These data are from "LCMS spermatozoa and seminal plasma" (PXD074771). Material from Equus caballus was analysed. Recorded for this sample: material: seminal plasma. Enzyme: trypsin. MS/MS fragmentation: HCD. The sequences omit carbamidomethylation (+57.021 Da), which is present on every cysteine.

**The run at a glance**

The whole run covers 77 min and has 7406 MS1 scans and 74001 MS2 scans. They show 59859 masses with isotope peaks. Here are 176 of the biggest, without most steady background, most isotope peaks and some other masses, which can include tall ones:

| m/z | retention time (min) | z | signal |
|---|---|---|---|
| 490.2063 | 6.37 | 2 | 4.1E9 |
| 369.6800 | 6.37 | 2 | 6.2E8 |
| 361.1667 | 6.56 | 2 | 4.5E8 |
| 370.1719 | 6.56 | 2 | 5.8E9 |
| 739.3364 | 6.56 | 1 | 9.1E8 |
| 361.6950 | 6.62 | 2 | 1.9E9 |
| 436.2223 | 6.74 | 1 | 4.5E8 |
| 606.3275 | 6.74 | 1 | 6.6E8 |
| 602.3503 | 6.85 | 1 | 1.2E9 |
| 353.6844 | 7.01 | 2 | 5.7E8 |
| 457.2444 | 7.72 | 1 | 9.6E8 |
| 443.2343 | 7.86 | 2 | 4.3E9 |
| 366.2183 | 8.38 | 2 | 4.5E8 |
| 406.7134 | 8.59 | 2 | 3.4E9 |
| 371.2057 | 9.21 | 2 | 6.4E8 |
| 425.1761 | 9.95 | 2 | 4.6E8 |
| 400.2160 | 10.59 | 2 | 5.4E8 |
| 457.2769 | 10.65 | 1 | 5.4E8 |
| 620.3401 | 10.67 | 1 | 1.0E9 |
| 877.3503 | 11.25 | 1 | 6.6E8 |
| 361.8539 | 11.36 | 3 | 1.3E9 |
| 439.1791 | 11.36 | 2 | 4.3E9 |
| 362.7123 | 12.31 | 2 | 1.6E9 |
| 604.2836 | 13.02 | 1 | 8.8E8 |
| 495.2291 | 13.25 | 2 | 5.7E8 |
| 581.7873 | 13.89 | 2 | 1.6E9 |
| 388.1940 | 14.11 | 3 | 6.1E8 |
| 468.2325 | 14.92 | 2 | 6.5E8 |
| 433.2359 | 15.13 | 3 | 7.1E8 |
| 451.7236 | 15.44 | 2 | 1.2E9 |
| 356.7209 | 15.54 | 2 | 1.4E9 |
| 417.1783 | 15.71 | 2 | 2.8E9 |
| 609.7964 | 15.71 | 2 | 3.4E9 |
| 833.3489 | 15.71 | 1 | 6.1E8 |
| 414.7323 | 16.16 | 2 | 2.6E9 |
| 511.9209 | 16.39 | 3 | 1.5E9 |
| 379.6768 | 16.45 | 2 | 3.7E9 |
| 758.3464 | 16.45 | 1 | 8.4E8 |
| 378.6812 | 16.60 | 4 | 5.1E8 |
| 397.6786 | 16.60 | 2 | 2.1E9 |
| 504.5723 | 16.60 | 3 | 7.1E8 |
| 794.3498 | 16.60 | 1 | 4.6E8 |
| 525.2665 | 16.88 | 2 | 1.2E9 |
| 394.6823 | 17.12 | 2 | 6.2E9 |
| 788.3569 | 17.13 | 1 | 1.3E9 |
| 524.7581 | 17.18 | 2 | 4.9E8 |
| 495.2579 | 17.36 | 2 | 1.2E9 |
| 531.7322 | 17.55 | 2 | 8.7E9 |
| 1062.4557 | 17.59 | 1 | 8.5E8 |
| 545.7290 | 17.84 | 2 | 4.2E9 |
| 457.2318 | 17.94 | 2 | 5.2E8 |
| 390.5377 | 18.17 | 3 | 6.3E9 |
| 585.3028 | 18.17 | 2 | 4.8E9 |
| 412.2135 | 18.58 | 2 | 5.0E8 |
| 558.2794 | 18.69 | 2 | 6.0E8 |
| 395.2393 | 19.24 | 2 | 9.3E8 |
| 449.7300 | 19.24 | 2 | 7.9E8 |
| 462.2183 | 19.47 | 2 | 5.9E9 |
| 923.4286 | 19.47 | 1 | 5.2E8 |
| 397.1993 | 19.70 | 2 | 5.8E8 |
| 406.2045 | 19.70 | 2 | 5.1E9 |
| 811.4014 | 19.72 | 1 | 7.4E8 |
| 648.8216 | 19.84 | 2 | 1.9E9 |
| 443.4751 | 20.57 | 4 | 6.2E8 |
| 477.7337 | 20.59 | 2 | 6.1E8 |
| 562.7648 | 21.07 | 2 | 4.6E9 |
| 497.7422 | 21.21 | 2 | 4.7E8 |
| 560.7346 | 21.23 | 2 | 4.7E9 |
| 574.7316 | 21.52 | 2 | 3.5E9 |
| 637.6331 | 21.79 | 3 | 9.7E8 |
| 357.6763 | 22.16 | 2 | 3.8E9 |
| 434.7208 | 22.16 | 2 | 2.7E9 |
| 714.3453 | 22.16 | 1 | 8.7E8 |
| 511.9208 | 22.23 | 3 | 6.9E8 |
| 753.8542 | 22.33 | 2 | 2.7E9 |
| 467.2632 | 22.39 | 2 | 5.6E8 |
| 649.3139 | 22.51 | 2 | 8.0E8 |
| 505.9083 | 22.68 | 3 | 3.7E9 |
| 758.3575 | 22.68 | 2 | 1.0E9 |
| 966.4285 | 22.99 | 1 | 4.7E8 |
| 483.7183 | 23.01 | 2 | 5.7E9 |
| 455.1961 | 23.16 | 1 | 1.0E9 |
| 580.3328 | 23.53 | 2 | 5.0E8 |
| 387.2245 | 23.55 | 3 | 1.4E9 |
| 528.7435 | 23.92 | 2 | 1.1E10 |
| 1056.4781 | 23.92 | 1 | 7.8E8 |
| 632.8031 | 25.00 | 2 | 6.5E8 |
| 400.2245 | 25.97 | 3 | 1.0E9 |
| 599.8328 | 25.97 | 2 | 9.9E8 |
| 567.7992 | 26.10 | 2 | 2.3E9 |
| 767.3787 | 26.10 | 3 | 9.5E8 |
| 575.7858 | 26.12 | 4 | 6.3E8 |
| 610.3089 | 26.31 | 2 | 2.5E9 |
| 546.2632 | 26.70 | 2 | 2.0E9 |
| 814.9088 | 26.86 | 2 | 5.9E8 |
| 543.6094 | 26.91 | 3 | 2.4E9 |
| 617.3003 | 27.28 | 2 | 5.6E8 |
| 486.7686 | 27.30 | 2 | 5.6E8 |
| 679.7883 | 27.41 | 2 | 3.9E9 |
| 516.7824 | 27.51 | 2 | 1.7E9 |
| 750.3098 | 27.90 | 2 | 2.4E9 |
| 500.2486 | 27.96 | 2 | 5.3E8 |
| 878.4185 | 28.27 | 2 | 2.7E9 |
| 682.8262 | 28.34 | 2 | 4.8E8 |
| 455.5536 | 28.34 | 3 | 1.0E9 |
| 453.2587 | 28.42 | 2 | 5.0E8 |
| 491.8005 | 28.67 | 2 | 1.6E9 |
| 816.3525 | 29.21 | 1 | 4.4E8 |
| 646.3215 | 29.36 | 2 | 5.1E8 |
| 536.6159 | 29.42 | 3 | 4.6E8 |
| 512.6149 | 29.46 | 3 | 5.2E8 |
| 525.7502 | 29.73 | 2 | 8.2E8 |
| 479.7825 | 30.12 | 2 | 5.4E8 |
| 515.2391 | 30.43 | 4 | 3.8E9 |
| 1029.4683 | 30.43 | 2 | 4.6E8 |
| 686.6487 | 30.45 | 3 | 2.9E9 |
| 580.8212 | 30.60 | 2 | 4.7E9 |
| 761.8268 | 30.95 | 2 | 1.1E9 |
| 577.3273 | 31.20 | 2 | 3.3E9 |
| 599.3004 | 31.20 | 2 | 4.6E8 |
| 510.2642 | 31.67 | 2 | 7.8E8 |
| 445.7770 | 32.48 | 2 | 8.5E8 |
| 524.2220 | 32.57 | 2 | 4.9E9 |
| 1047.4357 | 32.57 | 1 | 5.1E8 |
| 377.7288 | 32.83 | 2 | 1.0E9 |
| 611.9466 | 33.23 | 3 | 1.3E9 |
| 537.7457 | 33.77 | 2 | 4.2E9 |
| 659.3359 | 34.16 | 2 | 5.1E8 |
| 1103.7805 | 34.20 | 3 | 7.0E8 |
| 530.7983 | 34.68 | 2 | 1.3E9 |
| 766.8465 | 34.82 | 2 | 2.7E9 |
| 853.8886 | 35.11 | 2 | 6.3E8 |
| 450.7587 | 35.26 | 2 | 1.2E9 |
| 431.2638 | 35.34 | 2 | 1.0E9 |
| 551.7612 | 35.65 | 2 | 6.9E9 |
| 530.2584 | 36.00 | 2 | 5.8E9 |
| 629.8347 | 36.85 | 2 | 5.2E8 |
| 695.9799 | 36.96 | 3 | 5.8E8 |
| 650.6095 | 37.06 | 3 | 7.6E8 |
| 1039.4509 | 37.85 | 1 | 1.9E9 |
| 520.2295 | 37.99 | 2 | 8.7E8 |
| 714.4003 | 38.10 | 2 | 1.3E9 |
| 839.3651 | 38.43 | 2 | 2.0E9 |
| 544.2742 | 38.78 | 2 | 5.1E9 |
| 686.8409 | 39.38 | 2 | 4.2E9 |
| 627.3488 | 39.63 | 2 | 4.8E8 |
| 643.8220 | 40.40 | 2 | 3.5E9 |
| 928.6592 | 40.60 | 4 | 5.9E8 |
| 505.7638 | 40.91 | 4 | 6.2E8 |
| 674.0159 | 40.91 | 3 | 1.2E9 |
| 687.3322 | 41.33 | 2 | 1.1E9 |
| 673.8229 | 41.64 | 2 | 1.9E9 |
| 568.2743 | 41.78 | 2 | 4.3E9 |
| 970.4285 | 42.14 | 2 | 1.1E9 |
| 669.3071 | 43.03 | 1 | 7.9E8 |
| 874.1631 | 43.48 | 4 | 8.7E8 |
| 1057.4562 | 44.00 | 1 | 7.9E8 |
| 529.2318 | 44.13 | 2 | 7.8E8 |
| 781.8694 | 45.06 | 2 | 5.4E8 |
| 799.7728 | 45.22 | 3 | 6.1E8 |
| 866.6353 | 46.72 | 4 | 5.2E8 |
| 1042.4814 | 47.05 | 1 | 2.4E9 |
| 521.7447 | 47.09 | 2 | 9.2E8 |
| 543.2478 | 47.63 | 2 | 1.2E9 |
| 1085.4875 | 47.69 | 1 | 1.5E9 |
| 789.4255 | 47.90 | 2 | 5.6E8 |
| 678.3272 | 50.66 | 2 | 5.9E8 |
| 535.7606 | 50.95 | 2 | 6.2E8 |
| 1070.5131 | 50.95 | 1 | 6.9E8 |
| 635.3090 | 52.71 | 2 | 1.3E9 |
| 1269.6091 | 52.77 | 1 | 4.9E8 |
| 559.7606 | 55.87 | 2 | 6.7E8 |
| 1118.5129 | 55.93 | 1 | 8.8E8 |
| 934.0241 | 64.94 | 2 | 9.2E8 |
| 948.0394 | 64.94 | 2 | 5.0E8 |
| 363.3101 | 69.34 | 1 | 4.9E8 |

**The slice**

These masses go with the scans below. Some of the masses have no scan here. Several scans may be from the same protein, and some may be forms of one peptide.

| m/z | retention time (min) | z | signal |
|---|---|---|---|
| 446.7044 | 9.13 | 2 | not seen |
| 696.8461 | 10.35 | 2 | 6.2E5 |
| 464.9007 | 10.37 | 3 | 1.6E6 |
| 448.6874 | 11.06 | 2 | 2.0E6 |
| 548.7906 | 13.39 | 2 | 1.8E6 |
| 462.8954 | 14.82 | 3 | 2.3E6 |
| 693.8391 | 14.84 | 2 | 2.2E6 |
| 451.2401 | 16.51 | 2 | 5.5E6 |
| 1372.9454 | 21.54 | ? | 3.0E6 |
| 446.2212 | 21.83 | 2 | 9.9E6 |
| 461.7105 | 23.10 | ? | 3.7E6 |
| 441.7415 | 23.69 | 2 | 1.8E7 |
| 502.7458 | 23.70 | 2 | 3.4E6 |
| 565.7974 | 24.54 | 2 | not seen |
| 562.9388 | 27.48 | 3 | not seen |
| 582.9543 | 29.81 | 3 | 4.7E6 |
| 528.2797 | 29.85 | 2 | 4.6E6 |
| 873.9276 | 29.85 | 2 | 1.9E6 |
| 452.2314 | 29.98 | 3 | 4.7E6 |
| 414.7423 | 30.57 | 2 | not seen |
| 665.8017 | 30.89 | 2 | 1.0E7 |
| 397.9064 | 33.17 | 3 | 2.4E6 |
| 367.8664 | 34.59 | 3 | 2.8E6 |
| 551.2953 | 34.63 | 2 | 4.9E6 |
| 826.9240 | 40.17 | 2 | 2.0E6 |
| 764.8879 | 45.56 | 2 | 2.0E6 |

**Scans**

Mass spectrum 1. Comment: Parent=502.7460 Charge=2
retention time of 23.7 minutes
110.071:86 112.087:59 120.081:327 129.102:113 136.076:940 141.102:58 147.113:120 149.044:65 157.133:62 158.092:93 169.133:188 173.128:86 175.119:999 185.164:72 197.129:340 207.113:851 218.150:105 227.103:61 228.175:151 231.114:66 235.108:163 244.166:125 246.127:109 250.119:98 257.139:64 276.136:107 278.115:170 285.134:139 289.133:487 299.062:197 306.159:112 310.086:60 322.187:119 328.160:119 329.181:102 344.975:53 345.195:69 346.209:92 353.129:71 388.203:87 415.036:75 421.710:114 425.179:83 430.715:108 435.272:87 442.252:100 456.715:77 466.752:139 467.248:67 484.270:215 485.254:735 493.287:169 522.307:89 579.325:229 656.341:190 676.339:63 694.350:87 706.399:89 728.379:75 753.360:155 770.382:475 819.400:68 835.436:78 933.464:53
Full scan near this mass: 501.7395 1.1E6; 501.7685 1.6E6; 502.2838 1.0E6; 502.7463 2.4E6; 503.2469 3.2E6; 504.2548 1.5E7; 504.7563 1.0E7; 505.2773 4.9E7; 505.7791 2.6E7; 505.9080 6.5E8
Possible identities:
* AYNYFQAK, 99%
Fragment ions: 120.08 immonium F | 129.10 y1-H2O | 136.08 immonium Y | 147.11 y1 | 207.11 a2 | 218.15 y2 | 235.11 b2 | 329.18 y3-NH3 | 346.21 y3 | 425.18 internal-NYF | 656.34 y5 | 753.36 y6-NH3 | 770.38 y6

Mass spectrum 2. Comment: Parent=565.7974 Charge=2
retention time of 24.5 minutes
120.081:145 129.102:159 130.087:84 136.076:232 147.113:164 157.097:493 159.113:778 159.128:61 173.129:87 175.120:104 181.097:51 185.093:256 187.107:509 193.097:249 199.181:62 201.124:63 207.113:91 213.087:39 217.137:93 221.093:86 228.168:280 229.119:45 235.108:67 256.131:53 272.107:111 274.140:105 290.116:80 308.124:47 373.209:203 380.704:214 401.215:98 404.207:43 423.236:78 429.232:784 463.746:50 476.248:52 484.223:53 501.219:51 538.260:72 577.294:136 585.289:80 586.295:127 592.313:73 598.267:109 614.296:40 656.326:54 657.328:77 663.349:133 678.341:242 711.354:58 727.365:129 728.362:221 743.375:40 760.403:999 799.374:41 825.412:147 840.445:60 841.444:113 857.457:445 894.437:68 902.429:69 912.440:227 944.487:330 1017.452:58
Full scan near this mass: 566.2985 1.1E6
Possible identities:
* SVSPPASNMLK, 99%
Fragment ions: 129.10 y1-H2O | 130.09 y1-NH3 | 147.11 y1 | 157.10 internal-SP-CO | 159.11 a2 | 185.09 internal-SP | 187.11 b2 | 256.13 b3-H2O | 274.14 b3 | 380.70 y7^2+ | 429.23 y8^2+ | 463.75 y9-H2O^2+ | 592.31 y5 | 598.27 internal-PPASNM | 614.30 internal-PASNML | 663.35 y6 | 743.38 y7-NH3 | 760.40 y7 | 857.46 y8 | 944.49 y9

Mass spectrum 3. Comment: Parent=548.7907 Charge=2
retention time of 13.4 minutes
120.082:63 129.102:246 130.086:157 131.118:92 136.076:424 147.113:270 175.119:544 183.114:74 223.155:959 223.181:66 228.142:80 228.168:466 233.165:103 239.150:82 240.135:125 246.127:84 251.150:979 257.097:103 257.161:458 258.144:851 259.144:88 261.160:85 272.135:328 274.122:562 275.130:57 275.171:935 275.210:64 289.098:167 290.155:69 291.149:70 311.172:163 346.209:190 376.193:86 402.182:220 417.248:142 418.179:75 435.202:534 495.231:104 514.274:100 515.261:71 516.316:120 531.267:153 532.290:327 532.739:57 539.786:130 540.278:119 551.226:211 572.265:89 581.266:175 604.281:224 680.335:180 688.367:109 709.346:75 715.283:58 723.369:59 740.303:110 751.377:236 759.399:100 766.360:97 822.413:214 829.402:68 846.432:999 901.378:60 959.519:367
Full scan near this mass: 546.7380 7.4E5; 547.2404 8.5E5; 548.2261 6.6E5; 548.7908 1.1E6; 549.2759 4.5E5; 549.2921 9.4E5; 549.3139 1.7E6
Possible identities:
* HLSAGDVAAQK, 99%
Fragment ions: 129.10 y1-H2O | 130.09 y1-NH3 | 147.11 y1 | 223.16 a2 | 251.15 b2 | 257.16 y2-H2O | 258.14 y2-NH3 | 275.17 y2 | 346.21 y3 | 376.19 b8^2+ | 417.25 y4 | 516.32 y5 | 539.79 p-H2O^2+ | 540.28 p-NH3^2+ | 581.27 b6 | 680.34 b7 | 688.37 y7 | 751.38 b8 | 759.40 y8 | 822.41 b9 | 829.40 y9-NH3 | 846.43 y9 | 959.52 y10

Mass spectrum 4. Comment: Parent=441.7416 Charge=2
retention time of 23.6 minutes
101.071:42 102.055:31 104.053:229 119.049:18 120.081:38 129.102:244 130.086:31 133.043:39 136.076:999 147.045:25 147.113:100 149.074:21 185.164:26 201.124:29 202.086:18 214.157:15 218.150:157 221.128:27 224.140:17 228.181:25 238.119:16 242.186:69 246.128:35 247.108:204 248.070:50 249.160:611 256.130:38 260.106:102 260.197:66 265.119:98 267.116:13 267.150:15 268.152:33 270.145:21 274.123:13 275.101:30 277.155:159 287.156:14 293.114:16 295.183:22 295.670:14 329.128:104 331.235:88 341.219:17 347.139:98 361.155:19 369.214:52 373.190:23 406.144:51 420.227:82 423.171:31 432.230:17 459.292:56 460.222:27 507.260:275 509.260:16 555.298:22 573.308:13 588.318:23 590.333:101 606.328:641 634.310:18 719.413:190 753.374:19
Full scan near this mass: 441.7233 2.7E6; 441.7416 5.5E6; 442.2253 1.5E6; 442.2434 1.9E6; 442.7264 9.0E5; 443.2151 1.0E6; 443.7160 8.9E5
Possible identities:
* YLVSCIK, 98%
Fragment ions: 129.10 y1-H2O | 130.09 y1-NH3 | 133.04 immonium C(cam) | 136.08 immonium Y | 147.11 y1 | 242.19 y2-H2O | 246.13 internal-CI-CO | 248.07 internal-SC | 249.16 a2 | 260.20 y2 | 274.12 internal-CI | 277.16 b2 | 329.13 internal-VSC-H2O | 347.14 internal-VSC | 361.16 internal-SCI | 420.23 y3 | 460.22 internal-LVSC | 507.26 y4 | 588.32 y5-H2O | 606.33 y5 | 719.41 y6

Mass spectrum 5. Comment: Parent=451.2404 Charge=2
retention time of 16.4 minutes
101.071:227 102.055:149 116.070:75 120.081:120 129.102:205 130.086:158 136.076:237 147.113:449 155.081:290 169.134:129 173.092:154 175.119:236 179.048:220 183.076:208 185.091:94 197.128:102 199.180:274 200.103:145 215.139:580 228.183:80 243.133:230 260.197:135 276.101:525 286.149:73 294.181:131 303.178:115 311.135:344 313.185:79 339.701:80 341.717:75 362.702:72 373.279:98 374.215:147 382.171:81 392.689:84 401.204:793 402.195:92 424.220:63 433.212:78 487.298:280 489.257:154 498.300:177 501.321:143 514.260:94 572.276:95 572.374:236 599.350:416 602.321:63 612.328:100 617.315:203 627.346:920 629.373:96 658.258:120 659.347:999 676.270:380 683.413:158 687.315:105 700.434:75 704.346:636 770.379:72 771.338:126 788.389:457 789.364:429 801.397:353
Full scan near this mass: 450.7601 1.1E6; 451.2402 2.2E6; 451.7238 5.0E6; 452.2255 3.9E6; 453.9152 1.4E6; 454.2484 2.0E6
Possible identities:
* LEGDIAQR, 99%
Fragment ions: 101.07 immonium Q | 102.06 immonium E | 175.12 y1 | 215.14 a2 | 243.13 b2 | 286.15 y2-NH3 | 303.18 y2 | 313.19 internal-IAQ | 374.22 y3 | 487.30 y4 | 602.32 y5 | 659.35 y6 | 770.38 y7-H2O | 788.39 y7

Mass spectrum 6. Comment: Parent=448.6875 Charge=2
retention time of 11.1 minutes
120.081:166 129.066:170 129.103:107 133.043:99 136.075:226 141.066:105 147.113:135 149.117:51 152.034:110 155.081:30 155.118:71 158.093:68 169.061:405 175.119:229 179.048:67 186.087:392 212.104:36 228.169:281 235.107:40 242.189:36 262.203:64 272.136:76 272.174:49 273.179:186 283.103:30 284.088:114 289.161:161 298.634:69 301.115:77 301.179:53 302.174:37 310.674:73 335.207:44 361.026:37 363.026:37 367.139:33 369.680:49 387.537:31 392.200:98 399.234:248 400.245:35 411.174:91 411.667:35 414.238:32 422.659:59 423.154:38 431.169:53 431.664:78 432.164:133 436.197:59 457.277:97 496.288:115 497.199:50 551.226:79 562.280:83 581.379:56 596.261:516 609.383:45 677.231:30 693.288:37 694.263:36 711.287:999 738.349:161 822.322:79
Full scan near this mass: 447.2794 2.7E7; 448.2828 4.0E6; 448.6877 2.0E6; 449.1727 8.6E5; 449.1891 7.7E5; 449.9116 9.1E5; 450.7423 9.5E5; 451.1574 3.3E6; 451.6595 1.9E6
Possible identities:
* GQDFCNR, 80%
Fragment ions: 120.08 immonium F | 133.04 immonium C(cam) | 158.09 a2 | 169.06 b2-NH3 | 175.12 y1 | 186.09 b2 | 272.14 y2-NH3 | 283.10 b3-H2O | 284.09 b3-NH3 | 289.16 y2 | 298.63 y4^2+ | 301.12 b3 | 411.17 y6-H2O^2+ | 411.67 y6-NH3^2+ | 432.16 y3-NH3 | 596.26 y4 | 694.26 y5-NH3 | 711.29 y5 | 822.32 y6-NH3

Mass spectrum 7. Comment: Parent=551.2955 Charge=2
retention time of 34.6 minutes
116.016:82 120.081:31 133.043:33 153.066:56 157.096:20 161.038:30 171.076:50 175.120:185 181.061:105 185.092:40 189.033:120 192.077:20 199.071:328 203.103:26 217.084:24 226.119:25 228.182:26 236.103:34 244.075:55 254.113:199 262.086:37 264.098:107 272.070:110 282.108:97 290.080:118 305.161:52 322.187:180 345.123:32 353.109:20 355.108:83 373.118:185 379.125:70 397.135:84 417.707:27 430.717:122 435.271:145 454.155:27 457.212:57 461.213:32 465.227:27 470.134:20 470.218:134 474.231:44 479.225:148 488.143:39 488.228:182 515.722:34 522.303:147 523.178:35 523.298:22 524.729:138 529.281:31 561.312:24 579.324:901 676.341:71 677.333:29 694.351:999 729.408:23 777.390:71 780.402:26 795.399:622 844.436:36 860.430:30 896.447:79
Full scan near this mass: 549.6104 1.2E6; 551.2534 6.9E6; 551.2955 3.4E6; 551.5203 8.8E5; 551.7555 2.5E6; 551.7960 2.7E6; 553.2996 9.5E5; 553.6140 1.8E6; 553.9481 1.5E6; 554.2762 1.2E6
Possible identities:
* TRDFFLFR, 90%
Fragment ions: 120.08 immonium F | 175.12 y1 | 305.16 y2-NH3 | 322.19 y2 | 435.27 y3 | 729.41 y5 | 780.40 b6 | 844.44 y6

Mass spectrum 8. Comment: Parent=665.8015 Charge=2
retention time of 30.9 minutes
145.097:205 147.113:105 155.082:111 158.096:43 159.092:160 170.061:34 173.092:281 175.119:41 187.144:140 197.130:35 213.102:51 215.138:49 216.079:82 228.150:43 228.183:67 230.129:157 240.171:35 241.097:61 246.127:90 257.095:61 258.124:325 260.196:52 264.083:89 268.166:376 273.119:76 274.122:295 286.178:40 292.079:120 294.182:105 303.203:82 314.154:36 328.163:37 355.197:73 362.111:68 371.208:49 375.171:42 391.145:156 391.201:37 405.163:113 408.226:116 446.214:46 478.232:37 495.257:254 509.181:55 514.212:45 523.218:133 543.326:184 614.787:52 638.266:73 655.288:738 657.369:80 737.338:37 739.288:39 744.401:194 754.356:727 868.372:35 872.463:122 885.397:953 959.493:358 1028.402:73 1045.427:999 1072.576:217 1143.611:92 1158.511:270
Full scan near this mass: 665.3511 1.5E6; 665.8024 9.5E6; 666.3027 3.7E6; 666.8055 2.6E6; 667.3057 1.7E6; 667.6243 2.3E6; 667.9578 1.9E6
Possible identities:
* ATLCMVCSNFK, 99%
Fragment ions: 145.10 a2 | 147.11 y1 | 155.08 b2-H2O | 173.09 b2 | 187.14 internal-TL-CO | 197.13 internal-TL-H2O | 215.14 internal-TL | 246.13 internal-LC-CO | 264.08 internal-CM-CO | 268.17 b3-H2O | 274.12 internal-LC | 286.18 b3 | 292.08 internal-CM | 294.18 y2 | 362.11 internal-CSN | 375.17 internal-TLC | 391.15 internal-CMV | 391.20 y3-NH3 | 405.16 internal-LCM | 408.23 y3 | 478.23 y4-NH3 | 495.26 y4 | 509.18 internal-CSNF | 514.21 y8-H2O^2+ | 523.22 y8^2+ | 638.27 y5-NH3 | 655.29 y5 | 754.36 y6 | 868.37 y7-NH3 | 885.40 y7 | 1028.40 y8-NH3 | 1045.43 y8 | 1158.51 y9

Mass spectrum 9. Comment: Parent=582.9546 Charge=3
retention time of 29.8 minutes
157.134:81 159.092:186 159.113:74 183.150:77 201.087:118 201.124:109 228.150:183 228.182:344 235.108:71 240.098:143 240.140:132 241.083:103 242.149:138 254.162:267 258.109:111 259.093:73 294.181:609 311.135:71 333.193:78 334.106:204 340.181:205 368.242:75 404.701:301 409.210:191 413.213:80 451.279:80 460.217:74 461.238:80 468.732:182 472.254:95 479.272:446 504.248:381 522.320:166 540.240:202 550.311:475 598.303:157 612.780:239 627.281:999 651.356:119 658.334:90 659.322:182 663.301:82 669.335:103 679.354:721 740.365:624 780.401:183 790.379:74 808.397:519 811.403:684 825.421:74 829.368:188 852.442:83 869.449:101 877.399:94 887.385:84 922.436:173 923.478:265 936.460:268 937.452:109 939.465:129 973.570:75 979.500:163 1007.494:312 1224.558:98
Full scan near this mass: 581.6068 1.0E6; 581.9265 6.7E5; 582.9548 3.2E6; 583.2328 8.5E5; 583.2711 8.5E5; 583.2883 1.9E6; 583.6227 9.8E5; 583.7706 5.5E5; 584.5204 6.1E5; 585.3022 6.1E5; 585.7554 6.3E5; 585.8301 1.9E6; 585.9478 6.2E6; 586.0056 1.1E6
Possible identities:
* RPPQAEEQALSMDFK, 99%
Fragment ions: 201.09 internal-AE | 201.12 internal-LS | 240.10 internal-EQ-H2O | 240.14 b4^2+ | 241.08 internal-EE-H2O | 254.16 b2 | 258.11 internal-EQ | 259.09 internal-EE | 294.18 y2 | 334.11 internal-SMD | 340.18 b6^2+ | 404.70 b7^2+ | 409.21 y3 | 451.28 a4 | 460.22 b8-NH3^2+ | 468.73 b8^2+ | 479.27 b4 | 504.25 b9^2+ | 550.31 b5 | 627.28 y5 | 651.36 a6 | 679.35 b6 | 740.37 y6 | 780.40 a7 | 790.38 b7-H2O | 808.40 b7 | 811.40 y7 | 922.44 y8-NH3 | 936.46 b8 | 939.47 y8 | 979.50 a9 | 1007.49 b9

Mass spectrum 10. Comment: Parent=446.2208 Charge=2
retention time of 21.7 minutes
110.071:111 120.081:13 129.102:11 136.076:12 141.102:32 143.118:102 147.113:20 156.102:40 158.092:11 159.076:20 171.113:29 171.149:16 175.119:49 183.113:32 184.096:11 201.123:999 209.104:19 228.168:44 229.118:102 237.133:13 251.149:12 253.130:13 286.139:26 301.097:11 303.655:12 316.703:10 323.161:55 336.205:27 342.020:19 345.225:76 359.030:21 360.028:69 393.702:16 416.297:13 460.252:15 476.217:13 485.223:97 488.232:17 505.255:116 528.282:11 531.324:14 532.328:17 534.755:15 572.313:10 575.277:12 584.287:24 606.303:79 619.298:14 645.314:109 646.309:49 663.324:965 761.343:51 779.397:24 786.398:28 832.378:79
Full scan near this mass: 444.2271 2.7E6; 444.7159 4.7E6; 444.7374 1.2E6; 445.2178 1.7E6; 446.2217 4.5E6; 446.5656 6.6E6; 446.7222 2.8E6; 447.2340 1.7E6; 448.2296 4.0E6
Possible identities:
* DIGTCGLR, 98%
Fragment ions: 143.12 internal-IG-CO | 158.09 y1-NH3 | 159.08 internal-GT | 171.11 internal-IG | 175.12 y1 | 201.12 a2 | 229.12 b2 | 253.13 y4^2+ | 286.14 b3 | 303.66 y5^2+ | 323.16 y6-H2O^2+ | 345.23 y3 | 488.23 y4-NH3 | 505.26 y4 | 606.30 y5 | 645.31 y6-H2O | 663.32 y6

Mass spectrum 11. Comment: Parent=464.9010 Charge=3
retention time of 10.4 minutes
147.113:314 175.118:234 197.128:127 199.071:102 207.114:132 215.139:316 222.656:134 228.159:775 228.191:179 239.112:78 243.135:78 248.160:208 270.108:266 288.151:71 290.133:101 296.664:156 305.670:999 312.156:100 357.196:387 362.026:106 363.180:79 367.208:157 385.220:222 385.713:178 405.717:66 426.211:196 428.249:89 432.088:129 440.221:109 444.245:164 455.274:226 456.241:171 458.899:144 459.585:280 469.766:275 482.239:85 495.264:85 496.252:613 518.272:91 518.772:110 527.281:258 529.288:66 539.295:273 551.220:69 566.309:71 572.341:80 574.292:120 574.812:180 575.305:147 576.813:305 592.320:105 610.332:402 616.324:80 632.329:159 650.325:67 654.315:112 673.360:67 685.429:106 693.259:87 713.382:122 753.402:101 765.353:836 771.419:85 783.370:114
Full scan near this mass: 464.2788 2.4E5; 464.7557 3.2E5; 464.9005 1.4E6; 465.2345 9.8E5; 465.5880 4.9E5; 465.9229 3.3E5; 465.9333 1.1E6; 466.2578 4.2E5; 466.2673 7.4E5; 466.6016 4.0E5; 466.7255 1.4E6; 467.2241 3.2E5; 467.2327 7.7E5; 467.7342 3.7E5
Possible identities:
* EDIRPGDPQHTK, 99%
Fragment ions: 147.11 y1 | 248.16 y2 | 270.11 internal-PGD | 296.66 y5-H2O^2+ | 305.67 y5^2+ | 363.18 y6^2+ | 367.21 y3-H2O | 385.22 y3 | 426.21 internal-RPGD | 440.22 y8^2+ | 458.90 p-H2O^3+ | 495.26 y4-H2O | 496.25 b4-H2O | 518.27 y9^2+ | 518.77 y9^2+ iso1 | 574.81 y10^2+ | 592.32 y5-H2O | 610.33 y5 | 632.33 y11^2+ | 650.33 b6-H2O | 765.35 b7-H2O | 783.37 b7

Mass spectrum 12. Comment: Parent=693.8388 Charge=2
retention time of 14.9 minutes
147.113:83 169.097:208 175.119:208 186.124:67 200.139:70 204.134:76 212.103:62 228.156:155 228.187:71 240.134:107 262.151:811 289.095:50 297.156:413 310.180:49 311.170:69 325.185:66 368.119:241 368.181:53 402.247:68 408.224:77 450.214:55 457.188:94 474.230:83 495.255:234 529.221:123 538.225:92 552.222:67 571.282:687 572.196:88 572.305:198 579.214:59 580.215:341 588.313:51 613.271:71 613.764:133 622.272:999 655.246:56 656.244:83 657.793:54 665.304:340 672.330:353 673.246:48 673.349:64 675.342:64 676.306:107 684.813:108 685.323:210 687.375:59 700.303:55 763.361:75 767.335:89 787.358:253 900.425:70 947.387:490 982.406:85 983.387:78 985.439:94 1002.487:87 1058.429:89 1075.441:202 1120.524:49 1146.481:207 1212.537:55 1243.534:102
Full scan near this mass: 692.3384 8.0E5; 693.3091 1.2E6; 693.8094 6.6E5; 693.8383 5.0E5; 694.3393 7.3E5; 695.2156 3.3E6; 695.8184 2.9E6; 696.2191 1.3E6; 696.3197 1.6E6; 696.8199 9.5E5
Possible identities:
* GGNRGEEVGELNR, 90%
Fragment ions: 175.12 y1 | 402.25 y3 | 571.28 y5-NH3 | 588.31 y5 | 685.32 p-NH3^2+ | 687.38 y6 | 700.30 b7 | 985.44 b10 | 1002.49 y9
Probably co-isolated: AAPAQCDTPPDSR [z=2] - 240.13 b3 | 262.15 y2 | 311.17 b4 | 474.23 y4 | 672.33 y6 | 787.36 y7 | 947.39 y8 | 1146.48 y10 | 1243.53 y11

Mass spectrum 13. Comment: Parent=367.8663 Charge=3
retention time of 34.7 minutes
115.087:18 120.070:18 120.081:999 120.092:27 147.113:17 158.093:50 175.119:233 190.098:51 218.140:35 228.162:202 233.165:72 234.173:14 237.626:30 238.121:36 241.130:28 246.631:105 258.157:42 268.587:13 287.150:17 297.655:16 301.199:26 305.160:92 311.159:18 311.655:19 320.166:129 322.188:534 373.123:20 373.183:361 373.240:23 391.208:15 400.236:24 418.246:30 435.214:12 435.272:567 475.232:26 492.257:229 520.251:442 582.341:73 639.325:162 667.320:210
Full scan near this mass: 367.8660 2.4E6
The same neutral mass as scan 7, at another charge and at about the same time. Shared peaks include that scan's y1, y2 and y3.
Possible identities:
* TRDFFLFR, 99%
Fragment ions: 120.08 immonium F | 158.09 y1-NH3 | 175.12 y1 | 218.14 y3^2+ | 241.13 b2-NH3 | 258.16 b2 | 305.16 y2-NH3 | 322.19 y2 | 373.18 b3 | 418.25 y3-NH3 | 435.27 y3 | 492.26 y7-NH3^2+ | 520.25 b4 | 582.34 y4 | 639.33 a5 | 667.32 b5

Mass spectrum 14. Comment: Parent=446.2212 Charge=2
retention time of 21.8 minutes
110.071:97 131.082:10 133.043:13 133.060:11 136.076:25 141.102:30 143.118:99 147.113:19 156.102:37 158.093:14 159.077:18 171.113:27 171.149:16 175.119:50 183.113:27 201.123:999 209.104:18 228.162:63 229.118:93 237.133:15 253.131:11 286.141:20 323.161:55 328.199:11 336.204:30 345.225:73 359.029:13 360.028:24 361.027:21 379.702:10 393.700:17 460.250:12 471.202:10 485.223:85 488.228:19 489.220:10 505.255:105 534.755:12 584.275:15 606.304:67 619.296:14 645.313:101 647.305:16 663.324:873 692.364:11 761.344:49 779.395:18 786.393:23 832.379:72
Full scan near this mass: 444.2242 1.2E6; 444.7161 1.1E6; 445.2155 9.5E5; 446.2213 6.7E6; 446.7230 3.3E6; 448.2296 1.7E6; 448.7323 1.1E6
The same precursor as scan 10 and at about the same time. Shared peaks include scan 10's b2, b3, y1, y3, y4, y4^2+, y5 and y6.
Possible identities:
* DIGTCGLR, 99%
Fragment ions: 131.08 internal-GT-CO | 133.04 immonium C(cam) | 143.12 internal-IG-CO | 158.09 y1-NH3 | 159.08 internal-GT | 171.11 internal-IG | 175.12 y1 | 201.12 a2 | 229.12 b2 | 253.13 y4^2+ | 286.14 b3 | 323.16 y6-H2O^2+ | 328.20 y3-NH3 | 345.23 y3 | 379.70 y7-H2O^2+ | 488.23 y4-NH3 | 505.26 y4 | 606.30 y5 | 645.31 y6-H2O | 663.32 y6

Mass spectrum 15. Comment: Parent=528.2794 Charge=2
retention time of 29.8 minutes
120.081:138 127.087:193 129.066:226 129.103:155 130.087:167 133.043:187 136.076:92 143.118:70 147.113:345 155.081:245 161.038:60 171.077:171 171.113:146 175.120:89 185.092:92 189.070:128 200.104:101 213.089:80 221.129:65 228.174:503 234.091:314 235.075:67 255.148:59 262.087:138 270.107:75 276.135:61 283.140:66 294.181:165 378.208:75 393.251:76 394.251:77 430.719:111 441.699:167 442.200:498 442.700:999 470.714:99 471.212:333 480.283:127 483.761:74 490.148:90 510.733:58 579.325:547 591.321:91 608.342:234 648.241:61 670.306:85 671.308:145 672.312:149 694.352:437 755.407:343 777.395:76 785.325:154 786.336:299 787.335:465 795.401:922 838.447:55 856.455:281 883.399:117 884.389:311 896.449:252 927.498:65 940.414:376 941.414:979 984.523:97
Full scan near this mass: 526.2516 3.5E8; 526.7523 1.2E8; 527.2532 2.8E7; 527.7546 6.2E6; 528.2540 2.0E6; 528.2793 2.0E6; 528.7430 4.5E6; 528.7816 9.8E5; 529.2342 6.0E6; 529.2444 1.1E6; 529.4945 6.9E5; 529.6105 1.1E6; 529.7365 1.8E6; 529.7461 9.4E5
Possible identities:
* AGATFQSFVK, 99%
Fragment ions: 120.08 immonium F | 129.07 b2 | 129.10 y1-H2O | 130.09 y1-NH3 | 147.11 y1 | 200.10 b3 | 283.14 b4-H2O | 378.21 y6^2+ | 393.25 y3 | 480.28 y4 | 483.76 y9-H2O^2+ | 591.32 y5-NH3 | 608.34 y5 | 755.41 y6 | 838.45 y7-H2O | 856.46 y7 | 927.50 y8 | 984.52 y9

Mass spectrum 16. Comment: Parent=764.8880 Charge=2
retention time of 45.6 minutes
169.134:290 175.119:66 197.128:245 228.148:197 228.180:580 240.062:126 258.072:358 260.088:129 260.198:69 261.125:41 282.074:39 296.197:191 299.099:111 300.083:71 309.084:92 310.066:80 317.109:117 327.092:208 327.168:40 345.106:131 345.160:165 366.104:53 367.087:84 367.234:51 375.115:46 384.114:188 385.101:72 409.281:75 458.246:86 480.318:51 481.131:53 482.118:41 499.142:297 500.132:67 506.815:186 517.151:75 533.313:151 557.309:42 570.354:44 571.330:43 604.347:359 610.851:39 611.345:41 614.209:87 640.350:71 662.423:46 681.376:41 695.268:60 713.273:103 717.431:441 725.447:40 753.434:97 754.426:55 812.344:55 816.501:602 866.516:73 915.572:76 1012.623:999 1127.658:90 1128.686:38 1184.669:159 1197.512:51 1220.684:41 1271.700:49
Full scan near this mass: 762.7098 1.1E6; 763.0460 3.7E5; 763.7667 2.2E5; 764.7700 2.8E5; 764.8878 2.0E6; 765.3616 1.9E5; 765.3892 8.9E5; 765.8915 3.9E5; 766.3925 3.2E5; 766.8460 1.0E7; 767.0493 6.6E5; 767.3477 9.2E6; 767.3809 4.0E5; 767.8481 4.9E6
Possible identities: none found

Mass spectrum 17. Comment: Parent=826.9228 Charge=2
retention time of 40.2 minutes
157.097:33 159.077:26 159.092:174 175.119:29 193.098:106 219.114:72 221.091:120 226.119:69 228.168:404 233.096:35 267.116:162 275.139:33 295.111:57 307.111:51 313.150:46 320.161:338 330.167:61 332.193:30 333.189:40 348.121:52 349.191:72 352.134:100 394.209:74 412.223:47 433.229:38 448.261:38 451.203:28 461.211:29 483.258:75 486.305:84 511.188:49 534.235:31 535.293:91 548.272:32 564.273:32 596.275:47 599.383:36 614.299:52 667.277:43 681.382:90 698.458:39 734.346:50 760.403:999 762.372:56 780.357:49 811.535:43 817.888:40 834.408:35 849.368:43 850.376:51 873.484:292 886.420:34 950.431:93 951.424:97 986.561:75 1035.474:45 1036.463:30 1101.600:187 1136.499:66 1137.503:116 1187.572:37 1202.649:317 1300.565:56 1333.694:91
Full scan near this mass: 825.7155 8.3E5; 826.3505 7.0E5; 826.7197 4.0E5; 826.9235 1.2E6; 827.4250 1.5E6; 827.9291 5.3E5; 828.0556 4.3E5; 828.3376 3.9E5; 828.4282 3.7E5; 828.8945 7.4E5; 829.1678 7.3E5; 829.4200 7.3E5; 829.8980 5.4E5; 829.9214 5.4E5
Possible identities:
* GVYMTDIIPQSVAMK, 99%
Fragment ions: 157.10 b2 | 226.12 internal-PQ | 233.10 internal-MT | 267.12 internal-YM-CO | 295.11 internal-YM | 313.15 internal-PQS | 320.16 b3 | 330.17 internal-TDI | 348.12 internal-MTD | 349.19 y3 | 412.22 internal-PQSV | 448.26 y4 | 451.20 b4 | 461.21 internal-MTDI | 483.26 internal-PQSVA | 511.19 internal-YMTD | 534.24 b5-H2O | 535.29 y5 | 614.30 internal-PQSVAM | 667.28 b6 | 760.40 y7 | 780.36 b7 | 873.48 y8 | 986.56 y9 | 1101.60 y10 | 1187.57 b11-H2O | 1202.65 y11 | 1333.69 y12

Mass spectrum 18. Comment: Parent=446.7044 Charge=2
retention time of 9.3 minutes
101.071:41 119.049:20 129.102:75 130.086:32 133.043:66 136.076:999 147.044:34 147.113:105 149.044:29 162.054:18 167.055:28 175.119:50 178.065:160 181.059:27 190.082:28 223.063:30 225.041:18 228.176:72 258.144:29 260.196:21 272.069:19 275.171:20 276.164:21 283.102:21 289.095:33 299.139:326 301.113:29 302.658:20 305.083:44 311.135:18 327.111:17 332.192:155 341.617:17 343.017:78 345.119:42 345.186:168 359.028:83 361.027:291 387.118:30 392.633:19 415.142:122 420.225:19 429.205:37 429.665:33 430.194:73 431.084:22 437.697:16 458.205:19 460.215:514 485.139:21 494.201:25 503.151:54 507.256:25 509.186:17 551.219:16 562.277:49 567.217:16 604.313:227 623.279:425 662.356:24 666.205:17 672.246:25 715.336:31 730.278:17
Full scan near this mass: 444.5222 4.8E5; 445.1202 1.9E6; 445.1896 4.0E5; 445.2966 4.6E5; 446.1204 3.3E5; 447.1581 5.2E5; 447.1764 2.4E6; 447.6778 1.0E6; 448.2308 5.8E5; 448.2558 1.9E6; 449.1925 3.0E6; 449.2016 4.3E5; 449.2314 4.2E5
Possible identities:
* CQPSCLK, 90%
Fragment ions: 101.07 immonium Q | 129.10 y1-H2O | 130.09 y1-NH3 | 133.04 a1 | 147.11 y1 | 260.20 y2 | 272.07 b2-NH3 | 289.10 b2 | 302.66 y5^2+ | 420.23 y3 | 437.70 p-H2O^2+ | 507.26 y4 | 604.31 y5 | 715.34 y6-NH3

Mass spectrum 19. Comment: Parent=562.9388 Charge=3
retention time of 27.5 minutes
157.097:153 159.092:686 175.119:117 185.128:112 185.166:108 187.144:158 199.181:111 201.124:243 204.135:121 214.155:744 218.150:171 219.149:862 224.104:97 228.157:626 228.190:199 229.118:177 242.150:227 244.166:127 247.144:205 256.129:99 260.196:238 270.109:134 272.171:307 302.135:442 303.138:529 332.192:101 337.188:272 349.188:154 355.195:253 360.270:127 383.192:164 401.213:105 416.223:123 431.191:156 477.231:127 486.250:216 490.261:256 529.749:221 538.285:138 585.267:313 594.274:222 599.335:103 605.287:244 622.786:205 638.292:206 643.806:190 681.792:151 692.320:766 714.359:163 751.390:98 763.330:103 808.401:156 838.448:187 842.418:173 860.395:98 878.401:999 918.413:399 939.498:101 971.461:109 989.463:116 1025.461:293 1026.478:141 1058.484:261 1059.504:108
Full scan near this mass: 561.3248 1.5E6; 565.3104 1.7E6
Possible identities:
* EGTLVESEQDLHMAK, 99%
Fragment ions: 201.12 y2-NH3 | 218.15 y2 | 270.11 b3-H2O | 349.19 y3 | 383.19 b4-H2O | 477.23 y8-H2O^2+ | 486.25 y4 | 529.75 y9^2+ | 585.27 y10-H2O^2+ | 594.27 y10^2+ | 599.34 y5 | 643.81 y11^2+ | 714.36 y6 | 842.42 y7 | 971.46 y8 | 1058.48 y9
Probably co-isolated: VFWSDGTQGK [z=2] - 204.14 y2 | 247.14 b2 | 332.19 y3 | 490.26 y5 | 605.29 y6 | 692.32 y7 | 878.40 y8 | 1025.46 y9

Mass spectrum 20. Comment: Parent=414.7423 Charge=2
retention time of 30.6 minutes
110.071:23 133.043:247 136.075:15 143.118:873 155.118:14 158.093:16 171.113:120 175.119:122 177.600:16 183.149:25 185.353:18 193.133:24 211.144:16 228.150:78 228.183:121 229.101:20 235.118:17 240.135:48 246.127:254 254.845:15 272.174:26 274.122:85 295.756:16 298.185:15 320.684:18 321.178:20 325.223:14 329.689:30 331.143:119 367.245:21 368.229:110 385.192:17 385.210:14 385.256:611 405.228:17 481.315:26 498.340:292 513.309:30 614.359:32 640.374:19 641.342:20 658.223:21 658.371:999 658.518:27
Possible identities:
* GICLPIR, 90%
Fragment ions: 133.04 immonium C(cam) | 143.12 a2 | 158.09 y1-NH3 | 171.11 b2 | 175.12 y1 | 183.15 internal-LP-CO | 211.14 internal-LP | 246.13 internal-IC-CO | 274.12 internal-IC | 321.18 y5-NH3^2+ | 329.69 y5^2+ | 331.14 b3 | 367.25 y3-H2O | 368.23 y3-NH3 | 385.26 y3 | 481.32 y4-NH3 | 498.34 y4 | 641.34 y5-NH3 | 658.37 y5

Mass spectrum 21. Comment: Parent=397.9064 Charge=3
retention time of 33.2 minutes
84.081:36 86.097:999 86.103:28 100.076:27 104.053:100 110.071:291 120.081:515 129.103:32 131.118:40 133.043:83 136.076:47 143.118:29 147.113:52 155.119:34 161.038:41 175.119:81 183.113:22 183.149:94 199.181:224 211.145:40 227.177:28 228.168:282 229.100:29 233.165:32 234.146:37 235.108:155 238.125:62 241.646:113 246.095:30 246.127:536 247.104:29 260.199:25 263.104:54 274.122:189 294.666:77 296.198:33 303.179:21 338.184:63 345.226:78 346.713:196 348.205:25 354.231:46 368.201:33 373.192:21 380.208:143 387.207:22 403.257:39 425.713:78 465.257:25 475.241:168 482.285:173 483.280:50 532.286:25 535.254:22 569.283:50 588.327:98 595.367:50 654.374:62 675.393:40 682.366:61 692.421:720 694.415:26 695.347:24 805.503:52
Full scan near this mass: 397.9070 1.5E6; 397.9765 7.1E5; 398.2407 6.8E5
Possible identities:
* LLCIPIHGIR, 99%
Fragment ions: 86.10 immonium L/I | 110.07 immonium H | 133.04 immonium C(cam) | 175.12 y1 | 183.15 internal-IP-CO | 199.18 a2 | 211.15 internal-IP | 227.18 b2 | 241.65 y4^2+ | 246.13 internal-LC-CO | 274.12 internal-LC | 345.23 y3 | 346.71 y6^2+ | 348.21 internal-PIH | 387.21 b3 | 403.26 y7^2+ | 465.26 y4-NH3 | 482.29 y4 | 483.28 y8^2+ | 595.37 y5 | 675.39 y6-NH3 | 692.42 y6 | 805.50 y7

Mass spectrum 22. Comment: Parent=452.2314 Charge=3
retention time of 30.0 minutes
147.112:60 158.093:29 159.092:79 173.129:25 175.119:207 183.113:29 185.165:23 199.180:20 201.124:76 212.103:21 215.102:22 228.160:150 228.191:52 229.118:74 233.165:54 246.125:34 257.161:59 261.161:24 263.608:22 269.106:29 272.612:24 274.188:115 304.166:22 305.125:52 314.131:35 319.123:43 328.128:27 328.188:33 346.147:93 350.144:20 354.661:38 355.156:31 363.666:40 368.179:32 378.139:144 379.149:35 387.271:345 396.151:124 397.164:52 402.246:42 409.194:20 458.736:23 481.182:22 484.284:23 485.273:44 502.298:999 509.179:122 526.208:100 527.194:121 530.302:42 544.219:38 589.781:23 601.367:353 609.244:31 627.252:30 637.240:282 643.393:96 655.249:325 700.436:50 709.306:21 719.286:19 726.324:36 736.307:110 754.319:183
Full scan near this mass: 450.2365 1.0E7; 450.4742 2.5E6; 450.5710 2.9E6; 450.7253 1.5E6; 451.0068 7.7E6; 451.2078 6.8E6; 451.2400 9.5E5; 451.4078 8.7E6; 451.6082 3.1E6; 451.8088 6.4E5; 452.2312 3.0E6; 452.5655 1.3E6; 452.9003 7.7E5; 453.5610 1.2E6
Possible identities:
* EEHMQVVDLVR, 99%
Fragment ions: 158.09 y1-NH3 | 175.12 y1 | 201.12 internal-DL-CO | 215.10 internal-VD | 229.12 internal-DL | 257.16 y2-NH3 | 269.11 internal-HM | 274.19 y2 | 319.12 b5-H2O^2+ | 328.13 b5^2+ | 328.19 internal-VDL | 378.14 b3-H2O | 387.27 y3 | 396.15 b3 | 397.16 internal-HMQ | 484.28 y4-H2O | 485.27 y4-NH3 | 502.30 y4 | 509.18 b4-H2O | 526.21 internal-EHMQ | 527.19 b4 | 601.37 y5 | 627.25 a5 | 637.24 b5-H2O | 655.25 b5 | 700.44 y6 | 726.32 a6 | 736.31 b6-H2O | 754.32 b6

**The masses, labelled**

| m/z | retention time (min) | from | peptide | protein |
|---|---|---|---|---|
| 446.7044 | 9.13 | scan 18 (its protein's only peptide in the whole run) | CQPSCLK | LELP1 (rests on one peptide) |
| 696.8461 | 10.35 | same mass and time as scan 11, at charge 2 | EDIRPGDPQHTK | GALNT10 |
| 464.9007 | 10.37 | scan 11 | EDIRPGDPQHTK | GALNT10 |
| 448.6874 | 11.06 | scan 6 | GQDFCNR (uncertain) | Uncharacterized protein (F7DKI9), if the peptide is right |
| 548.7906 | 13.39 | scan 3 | HLSAGDVAAQK | GALNT10 |
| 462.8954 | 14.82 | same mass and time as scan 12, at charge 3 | GGNRGEEVGELNR | CNP |
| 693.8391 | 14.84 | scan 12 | GGNRGEEVGELNR | CNP |
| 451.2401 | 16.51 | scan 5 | LEGDIAQR | DNASE2 |
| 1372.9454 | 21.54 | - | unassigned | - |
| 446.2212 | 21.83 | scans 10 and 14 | DIGTCGLR | Beta/alpha-defensin C-terminal domain-containing protein (F6V4F0) |
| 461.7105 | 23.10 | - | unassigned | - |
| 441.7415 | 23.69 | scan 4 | YLVSCIK | Beta/alpha-defensin C-terminal domain-containing protein (F6V4F0) |
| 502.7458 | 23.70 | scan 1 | AYNYFQAK | PDZK1 |
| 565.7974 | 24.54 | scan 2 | SVSPPASNMLK | CRISP2 |
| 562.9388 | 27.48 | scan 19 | EGTLVESEQDLHMAK | PDZK1 |
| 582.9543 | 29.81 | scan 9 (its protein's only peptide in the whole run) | RPPQAEEQALSMDFK | CYB561 (rests on one peptide) |
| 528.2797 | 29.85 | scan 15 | AGATFQSFVK | DNASE2 |
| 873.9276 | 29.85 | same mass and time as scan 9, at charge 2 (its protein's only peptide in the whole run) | RPPQAEEQALSMDFK | CYB561 (rests on one peptide) |
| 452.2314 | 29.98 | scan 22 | EEHMQVVDLVR | PDZK1 |
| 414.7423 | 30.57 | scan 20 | GICLPIR | Beta/alpha-defensin C-terminal domain-containing protein (F6V4F0) |
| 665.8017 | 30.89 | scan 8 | ATLCMVCSNFK | Uncharacterized protein (F7DKI9) |
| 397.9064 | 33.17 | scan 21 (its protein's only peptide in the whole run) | LLCIPIHGIR | IMPA1 (rests on one peptide) |
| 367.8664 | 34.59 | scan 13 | TRDFFLFR | Uncharacterized protein (F7DKI9) |
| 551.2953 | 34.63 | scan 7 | TRDFFLFR | Uncharacterized protein (F7DKI9) |
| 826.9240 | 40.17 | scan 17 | GVYMTDIIPQSVAMK | PDZK1 |
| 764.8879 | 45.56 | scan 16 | unassigned | - |

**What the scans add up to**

- Scans 1, 17, 19 and 22: 4 peptides of Na(+)/H(+) exchange regulatory cofactor NHE-RF3 (PDZK1, F6ZYG3). These scans cover residues 93-103, 184-198, 485-492 and 512-526 of its 545 residues.
- Scans 3 and 11: 2 peptides of Polypeptide N-acetylgalactosaminyltransferase (GALNT10, A0A5F5PSB3). These scans cover residues 414-424 and 509-520 of its 667 residues.
- Scans 4, 10, 14 and 20: 3 peptides of Beta/alpha-defensin C-terminal domain-containing protein (F6V4F0). These scans cover residues 23-29, 32-38 and 45-52 of its 60 residues.
- Scans 5 and 15: 2 peptides of Deoxyribonuclease-2-alpha (DNASE2, F7BNI3). These scans cover residues 179-186 and 214-223 of its 356 residues.
- Scans 7, 8 and 13: 2 peptides of Uncharacterized protein (F7DKI9). These scans cover residues 179-189 and 210-217 of its 271 residues. Scan 6 may belong here too.